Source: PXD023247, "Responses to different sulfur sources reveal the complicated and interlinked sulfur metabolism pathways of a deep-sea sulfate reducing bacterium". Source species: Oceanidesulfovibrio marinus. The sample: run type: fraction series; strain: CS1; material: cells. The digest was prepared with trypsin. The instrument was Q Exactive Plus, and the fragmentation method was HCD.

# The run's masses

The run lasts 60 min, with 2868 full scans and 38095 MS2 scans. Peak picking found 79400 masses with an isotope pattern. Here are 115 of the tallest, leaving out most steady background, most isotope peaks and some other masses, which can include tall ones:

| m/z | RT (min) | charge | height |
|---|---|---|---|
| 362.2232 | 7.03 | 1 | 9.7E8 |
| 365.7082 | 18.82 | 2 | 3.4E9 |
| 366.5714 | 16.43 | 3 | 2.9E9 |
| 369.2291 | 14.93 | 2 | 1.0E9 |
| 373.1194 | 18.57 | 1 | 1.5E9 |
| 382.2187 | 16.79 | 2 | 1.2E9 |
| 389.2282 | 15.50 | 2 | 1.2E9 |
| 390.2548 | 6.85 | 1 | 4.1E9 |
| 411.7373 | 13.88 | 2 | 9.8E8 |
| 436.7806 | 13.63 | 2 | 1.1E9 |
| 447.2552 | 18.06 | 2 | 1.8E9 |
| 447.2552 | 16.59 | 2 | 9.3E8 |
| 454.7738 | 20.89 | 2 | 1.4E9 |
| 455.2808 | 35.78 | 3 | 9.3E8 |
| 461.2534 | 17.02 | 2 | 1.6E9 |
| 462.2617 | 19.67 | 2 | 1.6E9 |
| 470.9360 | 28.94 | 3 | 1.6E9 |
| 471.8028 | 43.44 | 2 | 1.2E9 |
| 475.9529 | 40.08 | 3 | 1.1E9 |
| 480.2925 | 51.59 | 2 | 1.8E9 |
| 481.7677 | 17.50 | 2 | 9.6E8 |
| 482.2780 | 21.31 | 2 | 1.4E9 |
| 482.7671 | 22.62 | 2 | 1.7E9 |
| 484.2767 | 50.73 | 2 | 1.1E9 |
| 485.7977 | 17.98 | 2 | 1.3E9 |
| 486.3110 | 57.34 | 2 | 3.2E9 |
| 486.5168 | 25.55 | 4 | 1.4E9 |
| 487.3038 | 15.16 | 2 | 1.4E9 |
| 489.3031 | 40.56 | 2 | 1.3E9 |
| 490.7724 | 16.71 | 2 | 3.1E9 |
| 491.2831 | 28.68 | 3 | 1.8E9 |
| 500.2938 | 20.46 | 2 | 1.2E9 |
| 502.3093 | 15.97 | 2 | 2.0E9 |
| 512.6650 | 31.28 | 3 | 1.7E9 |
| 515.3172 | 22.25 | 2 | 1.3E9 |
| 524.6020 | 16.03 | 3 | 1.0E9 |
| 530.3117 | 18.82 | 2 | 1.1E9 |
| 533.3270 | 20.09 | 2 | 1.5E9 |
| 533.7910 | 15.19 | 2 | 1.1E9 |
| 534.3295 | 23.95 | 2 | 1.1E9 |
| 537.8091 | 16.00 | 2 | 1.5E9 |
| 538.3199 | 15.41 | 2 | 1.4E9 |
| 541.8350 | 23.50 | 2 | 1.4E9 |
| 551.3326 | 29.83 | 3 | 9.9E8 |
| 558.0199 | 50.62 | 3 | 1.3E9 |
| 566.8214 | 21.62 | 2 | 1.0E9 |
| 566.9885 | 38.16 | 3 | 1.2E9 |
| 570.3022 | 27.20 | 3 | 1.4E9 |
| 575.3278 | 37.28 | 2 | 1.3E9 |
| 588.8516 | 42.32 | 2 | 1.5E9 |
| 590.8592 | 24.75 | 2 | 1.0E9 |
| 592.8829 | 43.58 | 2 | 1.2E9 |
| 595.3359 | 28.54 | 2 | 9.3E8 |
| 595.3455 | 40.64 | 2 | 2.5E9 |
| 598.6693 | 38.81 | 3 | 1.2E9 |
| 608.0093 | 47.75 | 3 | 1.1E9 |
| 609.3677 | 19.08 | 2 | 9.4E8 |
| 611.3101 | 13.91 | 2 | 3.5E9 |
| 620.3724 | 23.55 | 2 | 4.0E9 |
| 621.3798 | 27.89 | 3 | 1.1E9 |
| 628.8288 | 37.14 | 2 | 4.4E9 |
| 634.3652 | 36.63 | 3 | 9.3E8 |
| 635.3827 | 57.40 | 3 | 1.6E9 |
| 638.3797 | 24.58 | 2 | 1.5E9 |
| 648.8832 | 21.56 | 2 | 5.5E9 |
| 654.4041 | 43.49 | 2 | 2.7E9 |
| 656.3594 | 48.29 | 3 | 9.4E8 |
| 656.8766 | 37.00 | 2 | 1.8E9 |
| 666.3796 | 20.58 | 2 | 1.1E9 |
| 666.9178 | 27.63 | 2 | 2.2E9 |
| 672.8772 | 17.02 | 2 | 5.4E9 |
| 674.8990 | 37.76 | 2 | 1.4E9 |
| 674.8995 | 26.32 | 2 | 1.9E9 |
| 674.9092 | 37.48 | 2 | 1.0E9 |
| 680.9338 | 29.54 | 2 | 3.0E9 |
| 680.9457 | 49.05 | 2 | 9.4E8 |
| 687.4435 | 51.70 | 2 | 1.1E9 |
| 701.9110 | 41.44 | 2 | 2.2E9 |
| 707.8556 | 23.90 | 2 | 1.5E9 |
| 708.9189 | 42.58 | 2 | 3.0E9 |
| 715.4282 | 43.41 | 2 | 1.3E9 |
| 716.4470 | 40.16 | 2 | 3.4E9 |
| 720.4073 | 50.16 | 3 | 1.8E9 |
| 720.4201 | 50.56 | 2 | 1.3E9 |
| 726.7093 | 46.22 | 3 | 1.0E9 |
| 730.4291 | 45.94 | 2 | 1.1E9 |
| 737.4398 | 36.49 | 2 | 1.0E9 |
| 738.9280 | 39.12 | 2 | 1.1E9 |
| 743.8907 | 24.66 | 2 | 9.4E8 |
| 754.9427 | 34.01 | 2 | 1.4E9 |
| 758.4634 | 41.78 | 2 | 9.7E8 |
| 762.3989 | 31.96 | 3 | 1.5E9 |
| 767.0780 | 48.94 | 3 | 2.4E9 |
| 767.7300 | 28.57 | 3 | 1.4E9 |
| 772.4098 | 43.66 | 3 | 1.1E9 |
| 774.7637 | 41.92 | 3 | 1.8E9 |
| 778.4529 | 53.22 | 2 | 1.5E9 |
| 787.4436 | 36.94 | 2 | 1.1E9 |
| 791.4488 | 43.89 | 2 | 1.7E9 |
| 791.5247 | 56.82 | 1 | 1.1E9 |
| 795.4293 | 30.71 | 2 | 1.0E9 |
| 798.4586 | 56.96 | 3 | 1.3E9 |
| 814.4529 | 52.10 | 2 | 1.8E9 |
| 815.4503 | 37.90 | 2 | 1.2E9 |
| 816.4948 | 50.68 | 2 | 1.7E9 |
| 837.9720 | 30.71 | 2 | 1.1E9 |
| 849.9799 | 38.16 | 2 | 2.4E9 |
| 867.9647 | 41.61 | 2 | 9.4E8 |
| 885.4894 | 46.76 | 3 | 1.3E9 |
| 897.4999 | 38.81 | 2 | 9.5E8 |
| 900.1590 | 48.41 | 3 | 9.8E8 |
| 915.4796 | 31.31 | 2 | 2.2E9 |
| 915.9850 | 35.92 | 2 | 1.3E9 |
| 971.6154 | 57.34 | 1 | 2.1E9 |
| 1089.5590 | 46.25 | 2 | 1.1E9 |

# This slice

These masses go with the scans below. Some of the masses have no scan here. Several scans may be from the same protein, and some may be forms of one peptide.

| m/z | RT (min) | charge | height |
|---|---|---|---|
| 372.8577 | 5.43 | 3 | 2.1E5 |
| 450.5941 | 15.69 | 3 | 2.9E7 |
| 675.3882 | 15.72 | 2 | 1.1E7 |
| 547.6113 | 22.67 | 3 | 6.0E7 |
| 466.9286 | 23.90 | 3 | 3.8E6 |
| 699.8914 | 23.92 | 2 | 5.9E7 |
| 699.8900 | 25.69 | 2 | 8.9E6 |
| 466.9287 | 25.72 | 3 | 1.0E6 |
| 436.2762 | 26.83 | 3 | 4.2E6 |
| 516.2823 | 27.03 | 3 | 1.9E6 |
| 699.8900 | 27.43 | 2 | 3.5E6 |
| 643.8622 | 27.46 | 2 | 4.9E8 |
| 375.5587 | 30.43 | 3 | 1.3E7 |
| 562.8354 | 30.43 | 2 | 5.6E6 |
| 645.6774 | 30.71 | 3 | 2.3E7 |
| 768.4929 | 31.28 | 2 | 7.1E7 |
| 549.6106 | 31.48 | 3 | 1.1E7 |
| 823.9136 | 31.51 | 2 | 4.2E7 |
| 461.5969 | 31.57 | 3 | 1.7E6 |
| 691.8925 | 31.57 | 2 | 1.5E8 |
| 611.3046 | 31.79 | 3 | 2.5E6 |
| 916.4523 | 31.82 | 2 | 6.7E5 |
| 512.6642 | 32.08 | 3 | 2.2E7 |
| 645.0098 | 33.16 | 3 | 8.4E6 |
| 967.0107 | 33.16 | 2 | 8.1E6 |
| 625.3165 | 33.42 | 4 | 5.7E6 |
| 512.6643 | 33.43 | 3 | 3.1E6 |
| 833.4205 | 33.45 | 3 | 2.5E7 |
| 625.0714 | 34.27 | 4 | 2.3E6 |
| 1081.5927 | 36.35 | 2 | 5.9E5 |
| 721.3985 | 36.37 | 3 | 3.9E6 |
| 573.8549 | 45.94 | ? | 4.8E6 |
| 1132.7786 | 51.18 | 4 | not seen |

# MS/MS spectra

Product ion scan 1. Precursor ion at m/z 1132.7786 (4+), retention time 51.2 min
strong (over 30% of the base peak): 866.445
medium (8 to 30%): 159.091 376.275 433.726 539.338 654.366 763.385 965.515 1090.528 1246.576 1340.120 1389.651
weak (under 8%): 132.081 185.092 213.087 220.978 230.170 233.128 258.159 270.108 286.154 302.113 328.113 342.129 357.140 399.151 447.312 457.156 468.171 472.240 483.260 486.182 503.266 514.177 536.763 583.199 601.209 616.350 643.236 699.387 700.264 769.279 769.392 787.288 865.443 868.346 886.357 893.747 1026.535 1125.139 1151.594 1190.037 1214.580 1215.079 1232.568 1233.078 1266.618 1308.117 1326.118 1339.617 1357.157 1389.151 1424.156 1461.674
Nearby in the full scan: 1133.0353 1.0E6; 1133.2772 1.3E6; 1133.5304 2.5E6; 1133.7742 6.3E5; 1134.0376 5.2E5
Peaks accounted for: y1 +K[TMT6plex] (376.275) | y2 +Y (539.338) | y3 +D (654.366) | y4 +D (769.392) | y5 +P (866.445) | y5++ (433.726) | y6 +V (965.515) | y6++ (483.260) | y7 +W (1151.594) | y8 +D (1266.618) | b3 +[TMT6plex]-GSE (503.266) | b4 +I (616.350) | b5 +M[Oxidation] (763.385) | b8 +PTE (1090.528) | b20++ (1190.037) | b21++ +I (1246.576) | b22++ +W (1339.617) | b23++ +V (1389.151) | b5-CH4SO (699.387) | b8-CH4SO (1026.535) | int. PD-CO (185.092) | int. PD (213.087) | int. WV-CO (258.159) | int. GPD (270.108) | int. WV (286.154) | int. DW (302.113) | int. PDD (328.113) | int. PDE (342.129) | int. SGPD (357.140) | int. GPDE (399.151) | int. PDED (457.156) | int. PDEDW (643.236) | W immonium (159.091) | intact tag (230.170) | b22++ isotope (1340.120) | b23++ isotope (1389.651)
Call: [TMT6plex]-GSEIM[Oxidation]PTEPYLLGSHSGC[Carbamidomethyl]C[Carbamidomethyl]GIWVSGPDEDWVPDDYK[TMT6plex] - 90%
Source protein: Adenylyl-sulfate reductase subunit alpha (DQK91_00230, A0A6P1ZPA3)

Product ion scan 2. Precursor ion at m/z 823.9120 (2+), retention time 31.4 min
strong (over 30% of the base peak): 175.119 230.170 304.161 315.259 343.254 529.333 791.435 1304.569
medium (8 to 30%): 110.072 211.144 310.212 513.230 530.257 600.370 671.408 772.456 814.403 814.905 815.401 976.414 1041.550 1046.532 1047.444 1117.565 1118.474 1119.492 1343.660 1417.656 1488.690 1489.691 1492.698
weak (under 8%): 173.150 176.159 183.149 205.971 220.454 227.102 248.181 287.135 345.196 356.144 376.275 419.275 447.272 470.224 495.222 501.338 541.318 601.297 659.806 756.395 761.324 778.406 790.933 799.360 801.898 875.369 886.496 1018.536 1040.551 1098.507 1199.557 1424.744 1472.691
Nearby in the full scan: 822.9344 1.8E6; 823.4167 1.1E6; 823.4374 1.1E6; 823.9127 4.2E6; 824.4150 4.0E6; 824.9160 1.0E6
Peaks accounted for: y1 +R (175.119) | y2 +E (304.161) | y4 +PE (530.257) | y5 +A (601.297) | y6 +C[Carbamidomethyl] (761.324) | y7 +N (875.369) | y8 +T (976.414) | y9 +A (1047.444) | y11 +WA (1304.569) | b1 +[TMT6plex]-L (343.254) | b2 +W (529.333) | b3 +A (600.370) | b4 +A (671.408) | b5 +T (772.456) | b6 +N (886.496) | b7 +C[Carbamidomethyl] (1046.532) | b8 +A (1117.565) | b10 +PE (1343.660) | b11 +E (1472.691) | y2-NH3 (287.135) | y4-NH3 (513.230) | a1 (315.259) | a2 (501.338) | a7 (1018.536) | precursor-H2O++ (814.905) | precursor-NH3++ (815.401) | int. PE (227.102) | int. PEE (356.144) | intact tag (230.170)
Call: [TMT6plex]-LWAATNC[Carbamidomethyl]APEER - 99%
Source protein: Adenylyl-sulfate reductase subunit alpha (DQK91_00230, A0A6P1ZPA3)

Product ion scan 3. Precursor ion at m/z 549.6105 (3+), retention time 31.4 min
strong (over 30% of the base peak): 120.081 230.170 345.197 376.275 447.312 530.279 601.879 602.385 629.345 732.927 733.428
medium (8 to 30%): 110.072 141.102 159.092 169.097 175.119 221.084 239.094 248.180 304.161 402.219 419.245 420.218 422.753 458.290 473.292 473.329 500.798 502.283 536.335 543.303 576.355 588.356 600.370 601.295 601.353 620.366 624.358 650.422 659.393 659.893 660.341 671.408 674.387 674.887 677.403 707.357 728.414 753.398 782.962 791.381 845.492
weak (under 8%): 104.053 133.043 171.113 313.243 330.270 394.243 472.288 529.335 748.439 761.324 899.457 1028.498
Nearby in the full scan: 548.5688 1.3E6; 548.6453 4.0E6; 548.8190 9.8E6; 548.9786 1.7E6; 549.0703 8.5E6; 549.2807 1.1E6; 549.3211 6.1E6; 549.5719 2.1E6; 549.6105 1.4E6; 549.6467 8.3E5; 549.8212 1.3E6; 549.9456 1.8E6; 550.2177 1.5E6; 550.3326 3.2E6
Same neutral mass as scan 2, at another charge and at about the same time. The peaks in common include scan 2's b2, b3, b4, y1, y2, y5 and y6.
Peaks accounted for: y1 +R (175.119) | y2 +E (304.161) | y5 +APE (601.295) | y6 +C[Carbamidomethyl] (761.324) | b2 +[TMT6plex]-LW (529.335) | b3 +A (600.370) | b4 +A (671.408) | C(cam) immonium (133.043) | W immonium (159.092) | intact tag (230.170)
Call: [TMT6plex]-LWAATNC[Carbamidomethyl]APEER - 80%
Source protein: Adenylyl-sulfate reductase subunit alpha (DQK91_00230, A0A6P1ZPA3), if the peptide is right

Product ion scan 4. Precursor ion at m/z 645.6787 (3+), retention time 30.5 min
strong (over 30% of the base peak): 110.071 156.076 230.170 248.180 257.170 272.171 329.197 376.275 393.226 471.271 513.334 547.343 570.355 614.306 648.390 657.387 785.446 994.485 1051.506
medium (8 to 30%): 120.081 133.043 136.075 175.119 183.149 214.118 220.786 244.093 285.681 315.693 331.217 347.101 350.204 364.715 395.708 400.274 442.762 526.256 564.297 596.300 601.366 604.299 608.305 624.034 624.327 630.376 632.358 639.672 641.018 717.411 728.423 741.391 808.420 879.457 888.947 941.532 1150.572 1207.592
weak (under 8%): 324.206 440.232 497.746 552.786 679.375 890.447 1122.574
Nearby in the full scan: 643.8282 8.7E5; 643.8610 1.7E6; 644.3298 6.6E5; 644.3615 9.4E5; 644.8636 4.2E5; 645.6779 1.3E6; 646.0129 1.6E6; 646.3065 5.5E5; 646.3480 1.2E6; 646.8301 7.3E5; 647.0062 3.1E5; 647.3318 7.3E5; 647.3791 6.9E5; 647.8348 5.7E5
Peaks accounted for: y1 +K[TMT6plex] (376.275) | y2 +H (513.334) | y2++ (257.170) | y3 +G (570.355) | y3++ (285.681) | y4 +S (657.387) | y4++ (329.197) | y5 +A (728.423) | y5++ (364.715) | y6 +G (785.446) | y6++ (393.226) | y7++ +V (442.762) | y8 +G (941.532) | y8++ (471.271) | y10++ +AD (564.297) | b2 +[TMT6plex]-GL (400.274) | b3 +F (547.343) | b4 +T (648.390) | b5 +C[Carbamidomethyl] (808.420) | b6 +A (879.457) | b7 +D (994.485) | b8 +G (1051.506) | b9 +V (1150.572) | b10 +G (1207.592) | b4-H2O (630.376) | a9 (1122.574) | precursor-H2O+++ (639.672) | int. GVG (214.118) | int. ADG (244.093) | int. C[Carbamidomethyl]AD (347.101) | H immonium (110.071) | F immonium (120.081) | C(cam) immonium (133.043) | intact tag (230.170)
Call: [TMT6plex]-GLFTC[Carbamidomethyl]ADGVGASGHK[TMT6plex] - 99%
Source protein: Adenylyl-sulfate reductase subunit alpha (DQK91_00230, A0A6P1ZPA3)

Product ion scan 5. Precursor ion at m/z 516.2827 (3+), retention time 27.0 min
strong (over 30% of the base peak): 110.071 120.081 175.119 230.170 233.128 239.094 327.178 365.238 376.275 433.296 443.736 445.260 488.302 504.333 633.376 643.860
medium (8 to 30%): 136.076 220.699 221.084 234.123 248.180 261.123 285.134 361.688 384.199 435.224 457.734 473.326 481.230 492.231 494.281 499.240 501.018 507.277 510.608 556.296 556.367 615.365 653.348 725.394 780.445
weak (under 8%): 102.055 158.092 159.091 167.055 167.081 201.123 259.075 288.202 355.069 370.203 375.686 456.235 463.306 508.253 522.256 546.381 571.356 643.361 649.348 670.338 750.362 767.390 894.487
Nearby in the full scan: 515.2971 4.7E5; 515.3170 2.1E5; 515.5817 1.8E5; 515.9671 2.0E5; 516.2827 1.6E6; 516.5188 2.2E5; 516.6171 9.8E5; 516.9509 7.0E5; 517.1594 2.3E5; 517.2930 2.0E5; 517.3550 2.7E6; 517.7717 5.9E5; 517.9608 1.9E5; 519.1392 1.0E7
Peaks accounted for: y1 +K[TMT6plex] (376.275) | y2 +G (433.296) | y3 +A (504.333) | y4 +E (633.376) | y5 +F (780.445) | y6 +N (894.487) | b3 +[TMT6plex]-PYY (653.348) | b4 +N (767.390) | y4-H2O (615.365) | b4-NH3 (750.362) | precursor-NH3+++ (510.608) | E immonium (102.055) | F immonium (120.081) | Y immonium (136.076) | intact tag (230.170)
Call: [TMT6plex]-PYYNFEAGK[TMT6plex] - 99%
Source protein: Adenylyl-sulfate reductase subunit alpha (DQK91_00230, A0A6P1ZPA3)

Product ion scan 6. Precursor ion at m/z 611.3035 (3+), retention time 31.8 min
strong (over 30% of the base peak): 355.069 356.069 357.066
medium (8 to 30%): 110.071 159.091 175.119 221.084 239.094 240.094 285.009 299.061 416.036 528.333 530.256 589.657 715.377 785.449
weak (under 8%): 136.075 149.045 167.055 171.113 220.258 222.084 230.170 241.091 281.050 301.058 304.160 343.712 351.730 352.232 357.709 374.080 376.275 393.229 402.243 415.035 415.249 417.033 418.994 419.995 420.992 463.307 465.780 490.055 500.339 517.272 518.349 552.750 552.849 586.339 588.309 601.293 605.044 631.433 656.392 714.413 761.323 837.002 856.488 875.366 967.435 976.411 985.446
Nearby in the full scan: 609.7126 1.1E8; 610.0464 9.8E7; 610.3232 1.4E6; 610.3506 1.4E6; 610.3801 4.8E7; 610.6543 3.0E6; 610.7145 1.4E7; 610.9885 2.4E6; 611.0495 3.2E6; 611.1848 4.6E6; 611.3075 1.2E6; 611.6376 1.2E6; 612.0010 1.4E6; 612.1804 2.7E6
Compared with scan 2, the neutral mass is about 185.08 Da heavier. Recurring here: that scan's y1, y2, y4, y5, y6, y7 and y8. Shifted by that mass: scan 2's b1 to 528.333 (b3 here), b2 to 714.413 (b4 here), b3 to 785.449 (b5 here), b4 to 856.488 (b6 here).
Peaks accounted for: y1 +R (175.119) | y2 +E (304.160) | y4 +PE (530.256) | y5 +A (601.293) | y6 +C[Carbamidomethyl] (761.323) | y7 +N (875.366) | y8 +T (976.411) | b2 +[TMT6plex]-AN (415.249) | b3 +L (528.333) | b4 +W (714.413) | b5 +A (785.449) | b6 +A (856.488) | a3 (500.339) | W immonium (159.091) | intact tag (230.170)
Call: [TMT6plex]-ANLWAATNC[Carbamidomethyl]APEER - 99%
Source protein: Adenylyl-sulfate reductase subunit alpha (DQK91_00230, A0A6P1ZPA3)

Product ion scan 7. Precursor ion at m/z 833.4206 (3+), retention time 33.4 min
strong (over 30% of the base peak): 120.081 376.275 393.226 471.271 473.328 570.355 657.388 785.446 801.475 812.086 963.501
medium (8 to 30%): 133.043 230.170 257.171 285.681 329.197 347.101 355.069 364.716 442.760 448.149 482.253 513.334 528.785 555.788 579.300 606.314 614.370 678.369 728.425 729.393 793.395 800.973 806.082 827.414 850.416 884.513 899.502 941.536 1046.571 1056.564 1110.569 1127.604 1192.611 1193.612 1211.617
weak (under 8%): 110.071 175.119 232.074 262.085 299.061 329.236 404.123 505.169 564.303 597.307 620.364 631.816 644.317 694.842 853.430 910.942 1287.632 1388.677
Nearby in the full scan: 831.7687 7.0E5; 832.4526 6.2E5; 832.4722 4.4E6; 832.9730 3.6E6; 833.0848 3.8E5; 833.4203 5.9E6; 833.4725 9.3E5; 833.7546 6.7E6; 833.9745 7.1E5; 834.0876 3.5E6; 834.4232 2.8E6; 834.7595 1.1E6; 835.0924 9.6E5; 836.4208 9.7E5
Relative to scan 4, the neutral mass is about 563.23 Da heavier. Shared peaks include that scan's y5, y5++, y6, y6++, y7++, y8, y8++ and y10++. Moved by the same mass: that scan's b2 to 963.501 (b7 here), b3 to 1110.569 (b8 here), b4 to 1211.617 (b9 here).
Peaks accounted for: y1 +K[TMT6plex] (376.275) | y2 +H (513.334) | y2++ (257.171) | y3 +G (570.355) | y3++ (285.681) | y4 +S (657.388) | y4++ (329.197) | y5 +A (728.425) | y5++ (364.716) | y6 +G (785.446) | y6++ (393.226) | y7 +V (884.513) | y7++ (442.760) | y8 +G (941.536) | y8++ (471.271) | y9 +D (1056.564) | y9++ (528.785) | y10 +A (1127.604) | y10++ (564.303) | y11 +C[Carbamidomethyl] (1287.632) | y11++ (644.317) | y12 +T (1388.677) | y12++ (694.842) | y15++ +GLF (853.430) | y16++ +N[Deamidated] (910.942) | b3 +[TMT6plex]-M[Oxidation]TT (579.300) | b4 +V (678.369) | b5 +N[Deamidated] (793.395) | b6 +G (850.416) | b7 +L (963.501) | b8 +F (1110.569) | b9 +T (1211.617) | y10-NH3++ (555.788) | b4-CH4SO (614.370) | b5-CH4SO (729.393) | b7-CH4SO (899.502) | b8-CH4SO (1046.571) | b9-H2O (1193.612) | precursor-CH4SO+++ (812.086) | precursor-H2O+++ (827.414) | int. C[Carbamidomethyl]A (232.074) | int. TC[Carbamidomethyl] (262.085) | int. C[Carbamidomethyl]AD (347.101) | int. C[Carbamidomethyl]ADG (404.123) | int. TC[Carbamidomethyl]AD (448.149) | H immonium (110.071) | F immonium (120.081) | C(cam) immonium (133.043) | intact tag (230.170)
Call: [TMT6plex]-M[Oxidation]TTVN[Deamidated]GLFTC[Carbamidomethyl]ADGVGASGHK[TMT6plex] - 99%
Source protein: Adenylyl-sulfate reductase subunit alpha (DQK91_00230, A0A6P1ZPA3)

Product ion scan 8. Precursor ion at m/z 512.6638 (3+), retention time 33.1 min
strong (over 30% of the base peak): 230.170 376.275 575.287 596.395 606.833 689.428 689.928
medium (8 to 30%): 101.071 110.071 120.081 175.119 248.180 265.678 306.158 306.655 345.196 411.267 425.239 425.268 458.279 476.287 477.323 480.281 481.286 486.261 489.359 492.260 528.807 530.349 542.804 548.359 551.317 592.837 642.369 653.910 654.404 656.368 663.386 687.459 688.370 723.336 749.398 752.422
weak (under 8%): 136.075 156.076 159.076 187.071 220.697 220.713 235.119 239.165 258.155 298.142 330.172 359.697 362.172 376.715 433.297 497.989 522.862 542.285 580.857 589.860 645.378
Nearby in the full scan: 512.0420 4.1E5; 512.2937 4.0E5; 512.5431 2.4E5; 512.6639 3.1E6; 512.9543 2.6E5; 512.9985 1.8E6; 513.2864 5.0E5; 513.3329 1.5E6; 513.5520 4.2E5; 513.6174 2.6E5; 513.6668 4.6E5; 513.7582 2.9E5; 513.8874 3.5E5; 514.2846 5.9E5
Peaks accounted for: y1 +K[TMT6plex] (376.275) | y2 +L (489.359) | y4 +PT (687.459) | y5++ +K[TMT6plex] (522.862) | y6++ +F (596.395) | b1 +[TMT6plex]-D (345.196) | b2 +F (492.260) | b3++ +K[TMT6plex] (425.268) | b6++ +PTL (580.857) | F immonium (120.081) | intact tag (230.170)
Call: [TMT6plex]-DFK[TMT6plex]PTLK[TMT6plex] - 99%
Source protein: Adenylyl-sulfate reductase subunit alpha (DQK91_00230, A0A6P1ZPA3)

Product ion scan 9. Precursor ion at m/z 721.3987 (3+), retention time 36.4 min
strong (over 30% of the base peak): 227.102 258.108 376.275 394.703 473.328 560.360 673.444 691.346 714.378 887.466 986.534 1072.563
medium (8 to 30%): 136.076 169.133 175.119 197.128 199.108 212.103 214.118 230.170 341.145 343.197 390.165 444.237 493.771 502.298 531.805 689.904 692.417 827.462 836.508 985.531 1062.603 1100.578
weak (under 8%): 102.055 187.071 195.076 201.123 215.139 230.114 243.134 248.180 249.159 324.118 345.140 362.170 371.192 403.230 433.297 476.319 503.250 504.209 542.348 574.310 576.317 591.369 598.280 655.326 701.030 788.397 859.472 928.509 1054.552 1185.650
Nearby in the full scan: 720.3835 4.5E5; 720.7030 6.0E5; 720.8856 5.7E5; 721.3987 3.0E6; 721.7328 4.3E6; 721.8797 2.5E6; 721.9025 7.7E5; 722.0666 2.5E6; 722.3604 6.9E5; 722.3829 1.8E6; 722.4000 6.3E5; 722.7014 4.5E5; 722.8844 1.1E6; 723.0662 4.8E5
Peaks accounted for: y1 +K[TMT6plex] (376.275) | y2 +P (473.328) | y3 +S (560.360) | y4 +I (673.444) | y5 +Y (836.508) | y7 +PE (1062.603) | y7++ (531.805) | b4 (576.317) | b5 +D (691.346) | b6 +P (788.397) | b7 +V (887.466) | b8 +V (986.534) | b9 +N (1100.578) | y3-H2O (542.348) | a7 (859.472) | int. PV-CO (169.133) | int. PV (197.128) | int. PE-CO (199.108) | int. IS (201.123) | int. NP (212.103) | int. VN (214.118) | int. PE (227.102) | int. NPE (341.145) | int. PEY (390.165) | int. PEYI (503.250) | int. NPEY (504.209) | E immonium (102.055) | Y immonium (136.076) | intact tag (230.170)
Call: [TMT6plex]-SASTDPVVNPEYISPK[TMT6plex] - 99%
Source protein: Adenylyl-sulfate reductase subunit alpha (DQK91_00230, A0A6P1ZPA3)

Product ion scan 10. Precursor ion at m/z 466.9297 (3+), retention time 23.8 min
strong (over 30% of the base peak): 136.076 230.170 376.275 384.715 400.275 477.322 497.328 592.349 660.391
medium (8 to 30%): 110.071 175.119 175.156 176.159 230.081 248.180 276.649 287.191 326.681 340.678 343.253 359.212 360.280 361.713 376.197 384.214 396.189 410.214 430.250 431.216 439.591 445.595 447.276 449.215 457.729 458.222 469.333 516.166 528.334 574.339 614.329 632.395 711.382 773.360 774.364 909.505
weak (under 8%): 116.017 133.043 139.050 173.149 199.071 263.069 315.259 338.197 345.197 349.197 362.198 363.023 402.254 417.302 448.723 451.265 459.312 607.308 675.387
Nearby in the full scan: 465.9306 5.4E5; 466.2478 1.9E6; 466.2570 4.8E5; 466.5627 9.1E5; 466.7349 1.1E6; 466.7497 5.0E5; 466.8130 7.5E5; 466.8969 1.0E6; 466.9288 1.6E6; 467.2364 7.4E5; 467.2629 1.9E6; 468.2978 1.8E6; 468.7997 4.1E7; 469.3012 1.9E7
Peaks accounted for: y1 +K[TMT6plex] (376.275) | y2 +T (477.322) | y3 +D (592.349) | b1 +[TMT6plex]-G (287.191) | b3 +PI (497.328) | b4 +Y (660.391) | y2-H2O (459.312) | y3-H2O (574.339) | y4-CH4SO (675.387) | a3 (469.333) | a4 (632.395) | precursor-CH4SO+++ (445.595) | Y immonium (136.076) | intact tag (230.170)
Call: [TMT6plex]-GPIYM[Oxidation]DTK[TMT6plex] - 99%
Source protein: Adenylyl-sulfate reductase subunit alpha (DQK91_00230, A0A6P1ZPA3)

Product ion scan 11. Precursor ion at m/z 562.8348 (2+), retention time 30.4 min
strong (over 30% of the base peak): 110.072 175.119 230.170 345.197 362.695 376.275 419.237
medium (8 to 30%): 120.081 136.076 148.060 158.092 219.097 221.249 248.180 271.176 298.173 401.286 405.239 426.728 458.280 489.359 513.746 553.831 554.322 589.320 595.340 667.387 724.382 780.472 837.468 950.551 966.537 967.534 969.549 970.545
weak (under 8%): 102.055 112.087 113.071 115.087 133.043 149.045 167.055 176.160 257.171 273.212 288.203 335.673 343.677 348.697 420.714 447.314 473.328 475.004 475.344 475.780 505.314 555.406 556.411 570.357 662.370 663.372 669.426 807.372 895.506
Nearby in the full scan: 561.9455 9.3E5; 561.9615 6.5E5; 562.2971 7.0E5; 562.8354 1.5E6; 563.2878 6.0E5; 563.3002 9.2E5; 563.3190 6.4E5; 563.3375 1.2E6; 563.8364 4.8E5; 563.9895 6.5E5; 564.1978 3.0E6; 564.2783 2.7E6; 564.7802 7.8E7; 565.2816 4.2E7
Peaks accounted for: y1 +R (175.119) | y2 +L (288.203) | y3 +L (401.286) | y5 +HE (667.387) | y6 +L (780.472) | b1 +[TMT6plex]-D (345.197) | b2 +L (458.280) | b3 +H (595.340) | b4 +E (724.382) | b4++ (362.695) | b5 +L (837.468) | b5++ (419.237) | b6 +L (950.551) | b6++ (475.780) | y1-NH3 (158.092) | y2-NH3 (271.176) | precursor-H2O++ (553.831) | precursor-NH3++ (554.322) | E immonium (102.055) | H immonium (110.072) | R-NH3 immonium (112.087) | intact tag (230.170)
Call: [TMT6plex]-DLHELLR - 99%
Source protein: Adenylyl-sulfate reductase subunit alpha (DQK91_00230, A0A6P1ZPA3)

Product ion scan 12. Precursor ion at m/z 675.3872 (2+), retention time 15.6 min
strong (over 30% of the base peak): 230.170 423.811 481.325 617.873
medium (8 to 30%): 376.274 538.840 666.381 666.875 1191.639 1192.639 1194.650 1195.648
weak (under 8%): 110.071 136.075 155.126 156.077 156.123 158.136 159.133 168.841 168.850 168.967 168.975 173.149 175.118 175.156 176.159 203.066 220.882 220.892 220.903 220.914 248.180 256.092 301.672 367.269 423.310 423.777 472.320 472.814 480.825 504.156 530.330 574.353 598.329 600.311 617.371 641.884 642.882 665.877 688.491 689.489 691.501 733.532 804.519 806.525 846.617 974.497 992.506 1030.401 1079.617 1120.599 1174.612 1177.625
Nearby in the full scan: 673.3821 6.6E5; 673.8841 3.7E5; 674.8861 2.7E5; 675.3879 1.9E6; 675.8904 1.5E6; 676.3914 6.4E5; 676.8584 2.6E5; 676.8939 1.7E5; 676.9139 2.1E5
Peaks accounted for: y1 +K[TMT6plex] (376.274) | y2 +K[TMT6plex] (733.532) | y3 +L (846.617) | y4++ +D (481.325) | y5++ +D (538.840) | y6++ +A (574.353) | y7++ +S (617.873) | b2 +DS (203.066) | b5 +ADD (504.156) | b7 +LK[TMT6plex] (974.497) | y4-H2O++ (472.320) | y4-NH3++ (472.814) | y5-NH3++ (530.330) | b3-H2O (256.092) | precursor-H2O++ (666.381) | precursor-NH3++ (666.875) | intact tag (230.170)
Call: DSADDLK[TMT6plex]K[TMT6plex] - 99%
Source protein: Adenylyl-sulfate reductase subunit alpha (DQK91_00230, A0A6P1ZPA3)

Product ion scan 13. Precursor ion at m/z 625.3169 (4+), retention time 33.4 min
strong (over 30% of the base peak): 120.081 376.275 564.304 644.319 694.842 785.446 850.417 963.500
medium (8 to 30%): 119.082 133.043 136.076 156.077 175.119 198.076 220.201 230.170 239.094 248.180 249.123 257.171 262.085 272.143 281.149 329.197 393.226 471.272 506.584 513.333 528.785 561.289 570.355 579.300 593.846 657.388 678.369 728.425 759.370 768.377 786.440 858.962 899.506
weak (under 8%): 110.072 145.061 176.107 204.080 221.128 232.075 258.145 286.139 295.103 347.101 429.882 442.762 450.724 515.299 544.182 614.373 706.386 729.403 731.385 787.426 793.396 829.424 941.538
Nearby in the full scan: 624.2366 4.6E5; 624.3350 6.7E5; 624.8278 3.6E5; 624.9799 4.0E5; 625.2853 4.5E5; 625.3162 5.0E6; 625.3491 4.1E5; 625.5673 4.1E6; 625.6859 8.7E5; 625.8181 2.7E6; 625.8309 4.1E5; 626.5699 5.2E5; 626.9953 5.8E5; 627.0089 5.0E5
Same neutral mass as scan 7, at another charge and at about the same time. Shared peaks include scan 7's y6++, y7++, y8, y8++, y9++, y10++, y11++ and y12++.
Peaks accounted for: y1 +K[TMT6plex] (376.275) | y2 +H (513.333) | y2++ (257.171) | y3 +G (570.355) | y4 +S (657.388) | y4++ (329.197) | y5 +A (728.425) | y6 +G (785.446) | y6++ (393.226) | y7++ +V (442.762) | y8 +G (941.538) | y8++ (471.272) | y9++ +D (528.785) | y10++ +A (564.304) | y11++ +C[Carbamidomethyl] (644.319) | y11+++ (429.882) | y12++ +T (694.842) | y13++ +F (768.377) | b3 +[TMT6plex]-M[Oxidation]TT (579.300) | b4 +V (678.369) | b5 +N[Deamidated] (793.396) | b6 +G (850.417) | b7 +L (963.500) | y13-H2O++ (759.370) | b3-CH4SO (515.299) | b3-H2O (561.289) | b4-CH4SO (614.373) | b7-CH4SO (899.506) | int. SG (145.061) | int. C[Carbamidomethyl]A-CO (204.080) | int. FT-CO (221.128) | int. C[Carbamidomethyl]A (232.075) | int. FT (249.123) | int. TC[Carbamidomethyl] (262.085) | int. N[Deamidated]GL (286.139) | int. C[Carbamidomethyl]AD (347.101) | H immonium (110.072) | F immonium (120.081) | C(cam) immonium (133.043) | intact tag (230.170)
Call: [TMT6plex]-M[Oxidation]TTVN[Deamidated]GLFTC[Carbamidomethyl]ADGVGASGHK[TMT6plex] - 99%
Source protein: Adenylyl-sulfate reductase subunit alpha (DQK91_00230, A0A6P1ZPA3)

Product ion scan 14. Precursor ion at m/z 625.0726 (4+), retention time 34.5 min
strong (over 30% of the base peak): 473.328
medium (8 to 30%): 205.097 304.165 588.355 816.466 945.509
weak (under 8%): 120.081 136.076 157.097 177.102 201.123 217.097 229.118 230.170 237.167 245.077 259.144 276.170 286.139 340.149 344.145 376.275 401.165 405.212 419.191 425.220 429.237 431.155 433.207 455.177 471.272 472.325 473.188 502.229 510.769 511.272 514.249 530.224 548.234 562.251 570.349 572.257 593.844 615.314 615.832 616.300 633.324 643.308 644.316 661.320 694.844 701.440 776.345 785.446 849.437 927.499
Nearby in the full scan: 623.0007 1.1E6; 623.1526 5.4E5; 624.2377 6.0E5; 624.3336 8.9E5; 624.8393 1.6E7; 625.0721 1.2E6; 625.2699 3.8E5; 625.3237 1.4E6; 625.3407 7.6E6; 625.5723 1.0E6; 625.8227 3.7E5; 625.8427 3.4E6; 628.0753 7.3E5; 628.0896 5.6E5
Relative to scan 13, the neutral mass is about 0.98 Da lighter. Shared peaks include scan 13's y1, y3, y6, y8++, y11++ and y12++. Moved by the same mass: scan 13's b6 to 849.437.
Peaks accounted for: y1 +K[TMT6plex] (376.275) | y3 +GH (570.349) | y6 +GAS (785.446) | y8++ +GV (471.272) | y11++ +C[Carbamidomethyl]AD (644.316) | y12++ +T (694.844) | b6 (849.437) | F immonium (120.081) | intact tag (230.170)
Call: [TMT6plex]-M[Oxidation]TTVNGLFTC[Carbamidomethyl]ADGVGASGHK[TMT6plex] - 90%
Source protein: Adenylyl-sulfate reductase subunit alpha (DQK91_00230, A0A6P1ZPA3)

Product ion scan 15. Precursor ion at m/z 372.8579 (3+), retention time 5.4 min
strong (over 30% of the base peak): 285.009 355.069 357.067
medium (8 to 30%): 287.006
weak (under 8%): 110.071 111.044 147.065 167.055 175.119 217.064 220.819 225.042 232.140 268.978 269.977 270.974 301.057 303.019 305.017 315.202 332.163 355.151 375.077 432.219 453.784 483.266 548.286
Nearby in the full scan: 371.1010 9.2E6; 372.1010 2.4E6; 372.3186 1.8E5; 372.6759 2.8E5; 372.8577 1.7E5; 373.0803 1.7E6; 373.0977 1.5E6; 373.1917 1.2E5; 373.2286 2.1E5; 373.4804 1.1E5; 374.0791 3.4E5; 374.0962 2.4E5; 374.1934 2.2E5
Peaks accounted for: y1 +R (175.119) | y2 +G (232.140) | y4 +AE (432.219) | b4 (548.286) | H immonium (110.071)
Call: [TMT6plex]-SSGSHAEGR - 70%
Source protein: Adenylyl-sulfate reductase subunit alpha (DQK91_00230, A0A6P1ZPA3), if the peptide is right

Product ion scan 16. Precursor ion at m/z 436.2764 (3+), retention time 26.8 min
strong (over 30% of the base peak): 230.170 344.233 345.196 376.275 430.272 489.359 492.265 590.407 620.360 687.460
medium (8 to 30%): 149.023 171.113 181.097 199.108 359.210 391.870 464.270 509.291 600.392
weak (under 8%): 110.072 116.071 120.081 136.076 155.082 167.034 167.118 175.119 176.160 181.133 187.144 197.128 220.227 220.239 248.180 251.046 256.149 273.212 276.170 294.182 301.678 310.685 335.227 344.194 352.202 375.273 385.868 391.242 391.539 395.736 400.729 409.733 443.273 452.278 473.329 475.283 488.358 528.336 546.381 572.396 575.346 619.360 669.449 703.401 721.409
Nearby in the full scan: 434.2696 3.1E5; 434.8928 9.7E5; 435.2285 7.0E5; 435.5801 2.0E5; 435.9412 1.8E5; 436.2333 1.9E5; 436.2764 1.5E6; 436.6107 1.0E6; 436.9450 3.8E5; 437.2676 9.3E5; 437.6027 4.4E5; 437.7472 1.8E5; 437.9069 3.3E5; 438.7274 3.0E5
Relative to scan 8, the neutral mass is about 229.16 Da lighter. The peaks in common include that scan's y1, y2 and y4. Moved by the same mass, divided by the ion's charge: scan 8's b3++ to 310.685.
Peaks accounted for: y1 +K[TMT6plex] (376.275) | y2 +L (489.359) | y3 +T (590.407) | y4 +P (687.460) | y4++ (344.233) | b3 +DFK[TMT6plex] (620.360) | b3++ (310.685) | b4++ +P (359.210) | b5++ +T (409.733) | y3-H2O (572.396) | y4-H2O (669.449) | y4-H2O++ (335.227) | b3-H2O++ (301.678) | b5-H2O++ (400.729) | precursor-H2O+++ (430.272) | int. PT-CO (171.113) | int. PT-H2O (181.097) | int. PT (199.108) | F immonium (120.081) | intact tag (230.170)
Call: DFK[TMT6plex]PTLK[TMT6plex] - 85%
Source protein: Adenylyl-sulfate reductase subunit alpha (DQK91_00230, A0A6P1ZPA3)

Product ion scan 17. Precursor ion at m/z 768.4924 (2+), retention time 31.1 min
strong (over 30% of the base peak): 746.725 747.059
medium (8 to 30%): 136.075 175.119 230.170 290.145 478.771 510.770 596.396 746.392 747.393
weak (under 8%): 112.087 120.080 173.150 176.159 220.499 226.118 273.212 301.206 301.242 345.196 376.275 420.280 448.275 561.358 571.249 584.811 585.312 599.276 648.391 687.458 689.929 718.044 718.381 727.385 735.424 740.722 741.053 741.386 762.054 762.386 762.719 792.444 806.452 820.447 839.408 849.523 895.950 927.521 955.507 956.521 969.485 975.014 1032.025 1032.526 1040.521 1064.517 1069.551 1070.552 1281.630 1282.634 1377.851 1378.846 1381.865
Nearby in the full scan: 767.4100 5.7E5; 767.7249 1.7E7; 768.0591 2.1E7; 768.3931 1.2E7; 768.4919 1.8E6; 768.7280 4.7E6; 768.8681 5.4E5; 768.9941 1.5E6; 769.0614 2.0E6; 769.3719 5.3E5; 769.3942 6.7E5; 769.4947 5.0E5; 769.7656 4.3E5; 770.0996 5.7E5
Same neutral mass as scan 8, in a different charge state, but 2 min earlier. Shared peaks include scan 8's b1, y1, y4 and y6++.
Peaks accounted for: y1 +K[TMT6plex] (376.275) | y4 +PTL (687.458) | y6++ +FK[TMT6plex] (596.396) | b1 +[TMT6plex]-D (345.196) | b3 +FK[TMT6plex] (849.523) | F immonium (120.080) | intact tag (230.170)
Call: [TMT6plex]-DFK[TMT6plex]PTLK[TMT6plex] - 75%
Source protein: Adenylyl-sulfate reductase subunit alpha (DQK91_00230, A0A6P1ZPA3), if the peptide is right
Likely interfering peptide: [TMT6plex]-AFISSGYNPDK[TMT6plex]PM[Oxidation]EDR (3+), giving y1 (175.119) | y2 (290.145) | b2 (448.275) | b3 (561.358) | b4 (648.391) | b5 (735.424) | b6 (792.444) | b7 (955.507) | b8 (1069.551) | b10 (1281.630)

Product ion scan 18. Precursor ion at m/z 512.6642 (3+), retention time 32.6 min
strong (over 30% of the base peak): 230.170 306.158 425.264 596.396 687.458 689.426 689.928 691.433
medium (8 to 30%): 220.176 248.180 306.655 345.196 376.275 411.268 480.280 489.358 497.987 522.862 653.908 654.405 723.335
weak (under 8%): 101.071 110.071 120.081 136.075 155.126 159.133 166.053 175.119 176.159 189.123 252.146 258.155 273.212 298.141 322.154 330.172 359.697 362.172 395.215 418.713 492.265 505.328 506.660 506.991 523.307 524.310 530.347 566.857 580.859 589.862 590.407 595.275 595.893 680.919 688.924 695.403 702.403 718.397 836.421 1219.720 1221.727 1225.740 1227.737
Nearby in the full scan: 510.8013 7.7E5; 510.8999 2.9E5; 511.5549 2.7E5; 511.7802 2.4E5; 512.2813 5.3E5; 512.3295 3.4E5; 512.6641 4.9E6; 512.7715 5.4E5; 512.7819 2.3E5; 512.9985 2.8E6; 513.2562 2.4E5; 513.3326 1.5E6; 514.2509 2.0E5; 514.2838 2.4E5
Same precursor as scan 8. Shared peaks include scan 8's b2, b3++, b6++, y1, y2, y4, y5++ and y6++.
Peaks accounted for: y1 +K[TMT6plex] (376.275) | y2 +L (489.358) | y3 +T (590.407) | y4 +P (687.458) | y5++ +K[TMT6plex] (522.862) | y6++ +F (596.396) | b1 +[TMT6plex]-D (345.196) | b2 +F (492.265) | b3++ +K[TMT6plex] (425.264) | b5++ +PT (524.310) | b6++ +L (580.859) | precursor-H2O+++ (506.660) | precursor-NH3+++ (506.991) | F immonium (120.081) | intact tag (230.170)
Call: [TMT6plex]-DFK[TMT6plex]PTLK[TMT6plex] - 99%
Source protein: Adenylyl-sulfate reductase subunit alpha (DQK91_00230, A0A6P1ZPA3)

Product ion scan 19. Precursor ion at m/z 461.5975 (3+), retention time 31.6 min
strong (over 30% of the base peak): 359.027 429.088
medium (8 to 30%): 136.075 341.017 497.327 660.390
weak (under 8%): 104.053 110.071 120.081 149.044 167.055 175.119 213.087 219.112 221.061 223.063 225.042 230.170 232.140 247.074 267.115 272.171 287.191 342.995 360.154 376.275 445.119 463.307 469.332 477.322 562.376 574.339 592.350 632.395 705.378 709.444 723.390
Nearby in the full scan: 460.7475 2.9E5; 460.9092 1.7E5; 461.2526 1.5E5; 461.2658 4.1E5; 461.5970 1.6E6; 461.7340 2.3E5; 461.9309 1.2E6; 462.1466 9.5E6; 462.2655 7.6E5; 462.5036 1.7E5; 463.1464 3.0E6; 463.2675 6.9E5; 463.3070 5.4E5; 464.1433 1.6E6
Against scan 10, this peptide measures about 16.00 Da lighter. Shared peaks include that scan's b1, b3, b4, y1, y2 and y3.
Peaks accounted for: y1 +K[TMT6plex] (376.275) | y2 +T (477.322) | y3 +D (592.350) | y4 +M (723.390) | b1 +[TMT6plex]-G (287.191) | b3 +PI (497.327) | b4 +Y (660.390) | y3-H2O (574.339) | y4-H2O (705.378) | a3 (469.332) | a4 (632.395) | M immonium (104.053) | Y immonium (136.075) | intact tag (230.170)
Call: [TMT6plex]-GPIYMDTK[TMT6plex] - 99%
Source protein: Adenylyl-sulfate reductase subunit alpha (DQK91_00230, A0A6P1ZPA3)

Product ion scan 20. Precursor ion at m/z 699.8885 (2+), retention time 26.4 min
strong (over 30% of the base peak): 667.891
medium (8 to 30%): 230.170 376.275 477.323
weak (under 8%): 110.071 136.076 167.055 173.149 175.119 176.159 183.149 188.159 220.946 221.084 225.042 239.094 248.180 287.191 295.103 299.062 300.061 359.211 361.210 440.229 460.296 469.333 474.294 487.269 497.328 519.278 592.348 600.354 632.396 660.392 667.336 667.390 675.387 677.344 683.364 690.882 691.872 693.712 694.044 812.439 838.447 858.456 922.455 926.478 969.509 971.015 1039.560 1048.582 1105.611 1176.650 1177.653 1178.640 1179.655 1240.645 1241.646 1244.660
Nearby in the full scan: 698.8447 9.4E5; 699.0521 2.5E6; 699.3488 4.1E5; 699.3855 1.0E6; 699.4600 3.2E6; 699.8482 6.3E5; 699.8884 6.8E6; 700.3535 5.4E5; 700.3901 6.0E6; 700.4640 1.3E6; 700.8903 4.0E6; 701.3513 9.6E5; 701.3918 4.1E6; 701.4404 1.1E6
Same neutral mass as scan 10, in a different charge state, but 3 min later. Recurring here: that scan's b1, b3, b4, y1, y2 and y3.
Peaks accounted for: y1 +K[TMT6plex] (376.275) | y2 +T (477.323) | y3 +D (592.348) | b1 +[TMT6plex]-G (287.191) | b3 +PI (497.328) | b4 +Y (660.392) | b6 +M[Oxidation]D (922.455) | y2-NH3 (460.296) | y4-CH4SO (675.387) | y5-CH4SO (838.447) | y7-CH4SO (1048.582) | b6-CH4SO (858.456) | a3 (469.333) | a4 (632.396) | precursor-CH4SO++ (667.891) | precursor-H2O++ (690.882) | Y immonium (136.076) | intact tag (230.170)
Call: [TMT6plex]-GPIYM[Oxidation]DTK[TMT6plex] - 90%
Source protein: Adenylyl-sulfate reductase subunit alpha (DQK91_00230, A0A6P1ZPA3)

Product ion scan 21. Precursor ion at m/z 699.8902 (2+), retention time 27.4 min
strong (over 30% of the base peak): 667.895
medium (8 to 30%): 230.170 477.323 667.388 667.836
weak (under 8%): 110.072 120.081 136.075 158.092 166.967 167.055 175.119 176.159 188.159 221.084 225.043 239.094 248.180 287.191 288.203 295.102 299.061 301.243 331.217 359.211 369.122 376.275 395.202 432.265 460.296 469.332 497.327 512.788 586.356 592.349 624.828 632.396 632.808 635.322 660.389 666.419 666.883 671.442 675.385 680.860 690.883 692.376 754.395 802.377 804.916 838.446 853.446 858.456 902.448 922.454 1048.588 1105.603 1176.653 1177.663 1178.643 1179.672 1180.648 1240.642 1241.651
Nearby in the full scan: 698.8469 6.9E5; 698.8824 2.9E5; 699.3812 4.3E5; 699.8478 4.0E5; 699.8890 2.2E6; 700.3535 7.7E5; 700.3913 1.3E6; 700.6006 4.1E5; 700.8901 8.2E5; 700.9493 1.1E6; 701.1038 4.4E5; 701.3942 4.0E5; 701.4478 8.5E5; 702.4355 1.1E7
Same neutral mass as scan 10, at another charge, but 4 min later. Recurring here: scan 10's b1, b3, b4, y1, y2 and y3.
Peaks accounted for: y1 +K[TMT6plex] (376.275) | y2 +T (477.323) | y3 +D (592.349) | y5 +YM[Oxidation] (902.448) | b1 +[TMT6plex]-G (287.191) | b3 +PI (497.327) | b4 +Y (660.389) | b6 +M[Oxidation]D (922.454) | y2-NH3 (460.296) | y4-CH4SO (675.385) | y5-CH4SO (838.446) | y7-CH4SO (1048.588) | b6-CH4SO (858.456) | a3 (469.332) | a4 (632.396) | precursor-H2O++ (690.883) | Y immonium (136.075) | intact tag (230.170)
Call: [TMT6plex]-GPIYM[Oxidation]DTK[TMT6plex] - 90%
Source protein: Adenylyl-sulfate reductase subunit alpha (DQK91_00230, A0A6P1ZPA3)

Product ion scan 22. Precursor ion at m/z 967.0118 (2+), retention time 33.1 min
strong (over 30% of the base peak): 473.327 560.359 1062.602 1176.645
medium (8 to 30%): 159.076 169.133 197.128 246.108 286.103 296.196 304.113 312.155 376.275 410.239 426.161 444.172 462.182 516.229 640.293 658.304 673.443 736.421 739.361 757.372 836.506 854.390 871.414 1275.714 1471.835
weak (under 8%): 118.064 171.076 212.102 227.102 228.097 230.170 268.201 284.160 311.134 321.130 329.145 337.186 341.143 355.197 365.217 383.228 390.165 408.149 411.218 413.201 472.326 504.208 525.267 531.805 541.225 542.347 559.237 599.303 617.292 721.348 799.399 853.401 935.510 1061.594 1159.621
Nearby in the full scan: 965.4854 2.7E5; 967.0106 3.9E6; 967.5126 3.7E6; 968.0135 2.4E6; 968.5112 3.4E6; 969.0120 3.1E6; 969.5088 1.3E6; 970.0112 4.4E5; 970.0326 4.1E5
Relative to scan 9, the neutral mass is about 229.17 Da lighter. Shared peaks include that scan's y1, y2, y3, y4, y5 and y7. Moved by the same mass: that scan's b5 to 462.182, b6 to 559.237, b7 to 658.304, b8 to 757.372, b9 to 871.414.
Peaks accounted for: y1 +K[TMT6plex] (376.275) | y2 +P (473.327) | y3 +S (560.359) | y4 +I (673.443) | y5 +Y (836.506) | y7 +PE (1062.602) | y8 +N (1176.645) | y9 +V (1275.714) | y11 +PV (1471.835) | y11++ (736.421) | b2 +SA (159.076) | b3 +S (246.108) | b5 +TD (462.182) | b6 +P (559.237) | b7 +V (658.304) | b8 +V (757.372) | b9 +N (871.414) | y3-H2O (542.347) | y8-NH3 (1159.621) | b3-H2O (228.097) | b4-H2O (329.145) | b5-H2O (444.172) | b6-H2O (541.225) | b7-H2O (640.293) | b8-H2O (739.361) | b9-H2O (853.401) | b9-NH3 (854.390) | int. PV-CO (169.133) | int. PV (197.128) | int. NP (212.102) | int. PE (227.102) | int. STD-H2O (286.103) | int. PVV (296.196) | int. STD (304.113) | int. DPV (312.155) | int. NPE (341.143) | int. PEY (390.165) | int. PVVN (410.239) | int. TDPV (413.201) | int. NPEY (504.208) | intact tag (230.170)
Call: SASTDPVVNPEYISPK[TMT6plex] - 99%
Source protein: Adenylyl-sulfate reductase subunit alpha (DQK91_00230, A0A6P1ZPA3)

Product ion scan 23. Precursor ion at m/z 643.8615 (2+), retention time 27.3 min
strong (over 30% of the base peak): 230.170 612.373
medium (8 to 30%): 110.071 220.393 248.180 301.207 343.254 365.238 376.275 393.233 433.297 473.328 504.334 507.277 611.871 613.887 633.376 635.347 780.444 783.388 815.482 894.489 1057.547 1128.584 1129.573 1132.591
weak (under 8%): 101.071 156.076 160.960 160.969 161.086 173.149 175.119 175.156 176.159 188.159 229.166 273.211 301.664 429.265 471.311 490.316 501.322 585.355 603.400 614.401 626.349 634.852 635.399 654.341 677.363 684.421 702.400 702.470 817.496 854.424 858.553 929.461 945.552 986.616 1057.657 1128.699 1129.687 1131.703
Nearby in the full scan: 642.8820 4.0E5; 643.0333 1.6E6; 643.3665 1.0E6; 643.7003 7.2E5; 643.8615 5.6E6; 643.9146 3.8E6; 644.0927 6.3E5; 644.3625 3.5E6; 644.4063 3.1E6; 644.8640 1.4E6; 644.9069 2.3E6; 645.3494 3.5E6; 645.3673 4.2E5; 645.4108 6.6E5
Against scan 5, this peptide measures about 260.12 Da lighter. Shared peaks include scan 5's y1, y2, y3, y4, y5 and y6. Moved by the same mass: scan 5's b3 to 393.233 (b1 here), b4 to 507.277 (b2 here).
Peaks accounted for: y1 +K[TMT6plex] (376.275) | y2 +G (433.297) | y3 +A (504.334) | y4 +E (633.376) | y5 +F (780.444) | y6 +N (894.489) | b1 +[TMT6plex]-Y (393.233) | b2 +N (507.277) | b3 +F (654.341) | b4 +E (783.388) | b5 +A (854.424) | a1 (365.238) | a3 (626.349) | precursor-H2O++ (634.852) | precursor-NH3++ (635.347) | intact tag (230.170)
Call: [TMT6plex]-YNFEAGK[TMT6plex] - 99%
Source protein: Adenylyl-sulfate reductase subunit alpha (DQK91_00230, A0A6P1ZPA3)

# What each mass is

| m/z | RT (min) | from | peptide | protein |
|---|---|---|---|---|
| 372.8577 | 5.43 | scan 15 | [TMT6plex]-SSGSHAEGR (uncertain) | Adenylyl-sulfate reductase subunit alpha (A0A6P1ZPA3), if the peptide is right |
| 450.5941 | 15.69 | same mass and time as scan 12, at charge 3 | DSADDLK[TMT6plex]K[TMT6plex] | Adenylyl-sulfate reductase subunit alpha (A0A6P1ZPA3) |
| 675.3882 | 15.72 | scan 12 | DSADDLK[TMT6plex]K[TMT6plex] | Adenylyl-sulfate reductase subunit alpha (A0A6P1ZPA3) |
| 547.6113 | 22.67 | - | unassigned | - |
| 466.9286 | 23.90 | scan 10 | [TMT6plex]-GPIYM[Oxidation]DTK[TMT6plex] | Adenylyl-sulfate reductase subunit alpha (A0A6P1ZPA3) |
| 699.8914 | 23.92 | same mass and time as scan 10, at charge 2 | [TMT6plex]-GPIYM[Oxidation]DTK[TMT6plex] | Adenylyl-sulfate reductase subunit alpha (A0A6P1ZPA3) |
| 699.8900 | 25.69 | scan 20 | [TMT6plex]-GPIYM[Oxidation]DTK[TMT6plex] | Adenylyl-sulfate reductase subunit alpha (A0A6P1ZPA3) |
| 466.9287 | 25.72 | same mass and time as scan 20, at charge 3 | [TMT6plex]-GPIYM[Oxidation]DTK[TMT6plex] | Adenylyl-sulfate reductase subunit alpha (A0A6P1ZPA3) |
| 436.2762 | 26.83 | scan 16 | DFK[TMT6plex]PTLK[TMT6plex] | Adenylyl-sulfate reductase subunit alpha (A0A6P1ZPA3) |
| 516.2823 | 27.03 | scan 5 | [TMT6plex]-PYYNFEAGK[TMT6plex] | Adenylyl-sulfate reductase subunit alpha (A0A6P1ZPA3) |
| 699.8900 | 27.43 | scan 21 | [TMT6plex]-GPIYM[Oxidation]DTK[TMT6plex] | Adenylyl-sulfate reductase subunit alpha (A0A6P1ZPA3) |
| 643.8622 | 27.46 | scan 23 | [TMT6plex]-YNFEAGK[TMT6plex] | Adenylyl-sulfate reductase subunit alpha (A0A6P1ZPA3) |
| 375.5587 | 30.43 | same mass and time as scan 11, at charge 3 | [TMT6plex]-DLHELLR | Adenylyl-sulfate reductase subunit alpha (A0A6P1ZPA3) |
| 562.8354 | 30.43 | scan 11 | [TMT6plex]-DLHELLR | Adenylyl-sulfate reductase subunit alpha (A0A6P1ZPA3) |
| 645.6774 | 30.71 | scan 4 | [TMT6plex]-GLFTC[Carbamidomethyl]ADGVGASGHK[TMT6plex] | Adenylyl-sulfate reductase subunit alpha (A0A6P1ZPA3) |
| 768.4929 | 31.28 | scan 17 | [TMT6plex]-DFK[TMT6plex]PTLK[TMT6plex] (uncertain) | Adenylyl-sulfate reductase subunit alpha (A0A6P1ZPA3), if the peptide is right |
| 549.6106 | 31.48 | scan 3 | [TMT6plex]-LWAATNC[Carbamidomethyl]APEER (uncertain) | Adenylyl-sulfate reductase subunit alpha (A0A6P1ZPA3), if the peptide is right |
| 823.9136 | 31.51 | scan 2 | [TMT6plex]-LWAATNC[Carbamidomethyl]APEER | Adenylyl-sulfate reductase subunit alpha (A0A6P1ZPA3) |
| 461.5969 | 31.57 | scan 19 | [TMT6plex]-GPIYMDTK[TMT6plex] | Adenylyl-sulfate reductase subunit alpha (A0A6P1ZPA3) |
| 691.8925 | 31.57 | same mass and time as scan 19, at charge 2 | [TMT6plex]-GPIYMDTK[TMT6plex] | Adenylyl-sulfate reductase subunit alpha (A0A6P1ZPA3) |
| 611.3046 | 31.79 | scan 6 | [TMT6plex]-ANLWAATNC[Carbamidomethyl]APEER | Adenylyl-sulfate reductase subunit alpha (A0A6P1ZPA3) |
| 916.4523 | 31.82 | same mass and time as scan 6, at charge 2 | [TMT6plex]-ANLWAATNC[Carbamidomethyl]APEER | Adenylyl-sulfate reductase subunit alpha (A0A6P1ZPA3) |
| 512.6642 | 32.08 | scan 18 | [TMT6plex]-DFK[TMT6plex]PTLK[TMT6plex] | Adenylyl-sulfate reductase subunit alpha (A0A6P1ZPA3) |
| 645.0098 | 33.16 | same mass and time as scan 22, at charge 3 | SASTDPVVNPEYISPK[TMT6plex] | Adenylyl-sulfate reductase subunit alpha (A0A6P1ZPA3) |
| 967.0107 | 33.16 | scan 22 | SASTDPVVNPEYISPK[TMT6plex] | Adenylyl-sulfate reductase subunit alpha (A0A6P1ZPA3) |
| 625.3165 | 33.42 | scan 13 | [TMT6plex]-M[Oxidation]TTVN[Deamidated]GLFTC[Carbamidomethyl]ADGVGASGHK[TMT6plex] | Adenylyl-sulfate reductase subunit alpha (A0A6P1ZPA3) |
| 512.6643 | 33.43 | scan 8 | [TMT6plex]-DFK[TMT6plex]PTLK[TMT6plex] | Adenylyl-sulfate reductase subunit alpha (A0A6P1ZPA3) |
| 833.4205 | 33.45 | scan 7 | [TMT6plex]-M[Oxidation]TTVN[Deamidated]GLFTC[Carbamidomethyl]ADGVGASGHK[TMT6plex] | Adenylyl-sulfate reductase subunit alpha (A0A6P1ZPA3) |
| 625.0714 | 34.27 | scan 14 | [TMT6plex]-M[Oxidation]TTVNGLFTC[Carbamidomethyl]ADGVGASGHK[TMT6plex] | Adenylyl-sulfate reductase subunit alpha (A0A6P1ZPA3) |
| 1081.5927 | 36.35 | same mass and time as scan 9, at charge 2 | [TMT6plex]-SASTDPVVNPEYISPK[TMT6plex] | Adenylyl-sulfate reductase subunit alpha (A0A6P1ZPA3) |
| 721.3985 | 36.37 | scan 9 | [TMT6plex]-SASTDPVVNPEYISPK[TMT6plex] | Adenylyl-sulfate reductase subunit alpha (A0A6P1ZPA3) |
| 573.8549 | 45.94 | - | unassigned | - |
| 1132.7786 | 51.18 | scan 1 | [TMT6plex]-GSEIM[Oxidation]PTEPYLLGSHSGC[Carbamidomethyl]C[Carbamidomethyl]GIWVSGPDEDWVPDDYK[TMT6plex] | Adenylyl-sulfate reductase subunit alpha (A0A6P1ZPA3) |

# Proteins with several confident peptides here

- Scans 1, 2, 4, 5, 6, 7, 8, 9, 10, 11, 12, 13, 14, 16, 18, 19, 20, 21, 22 and 23: 12 peptides of Adenylyl-sulfate reductase subunit alpha (DQK91_00230, A0A6P1ZPA3). These scans cover residues 349-356, 390-439, 451-470, 495-509, 514-538 and 587-593 of its 664 residues. Scans 3, 15 and 17 may belong here too.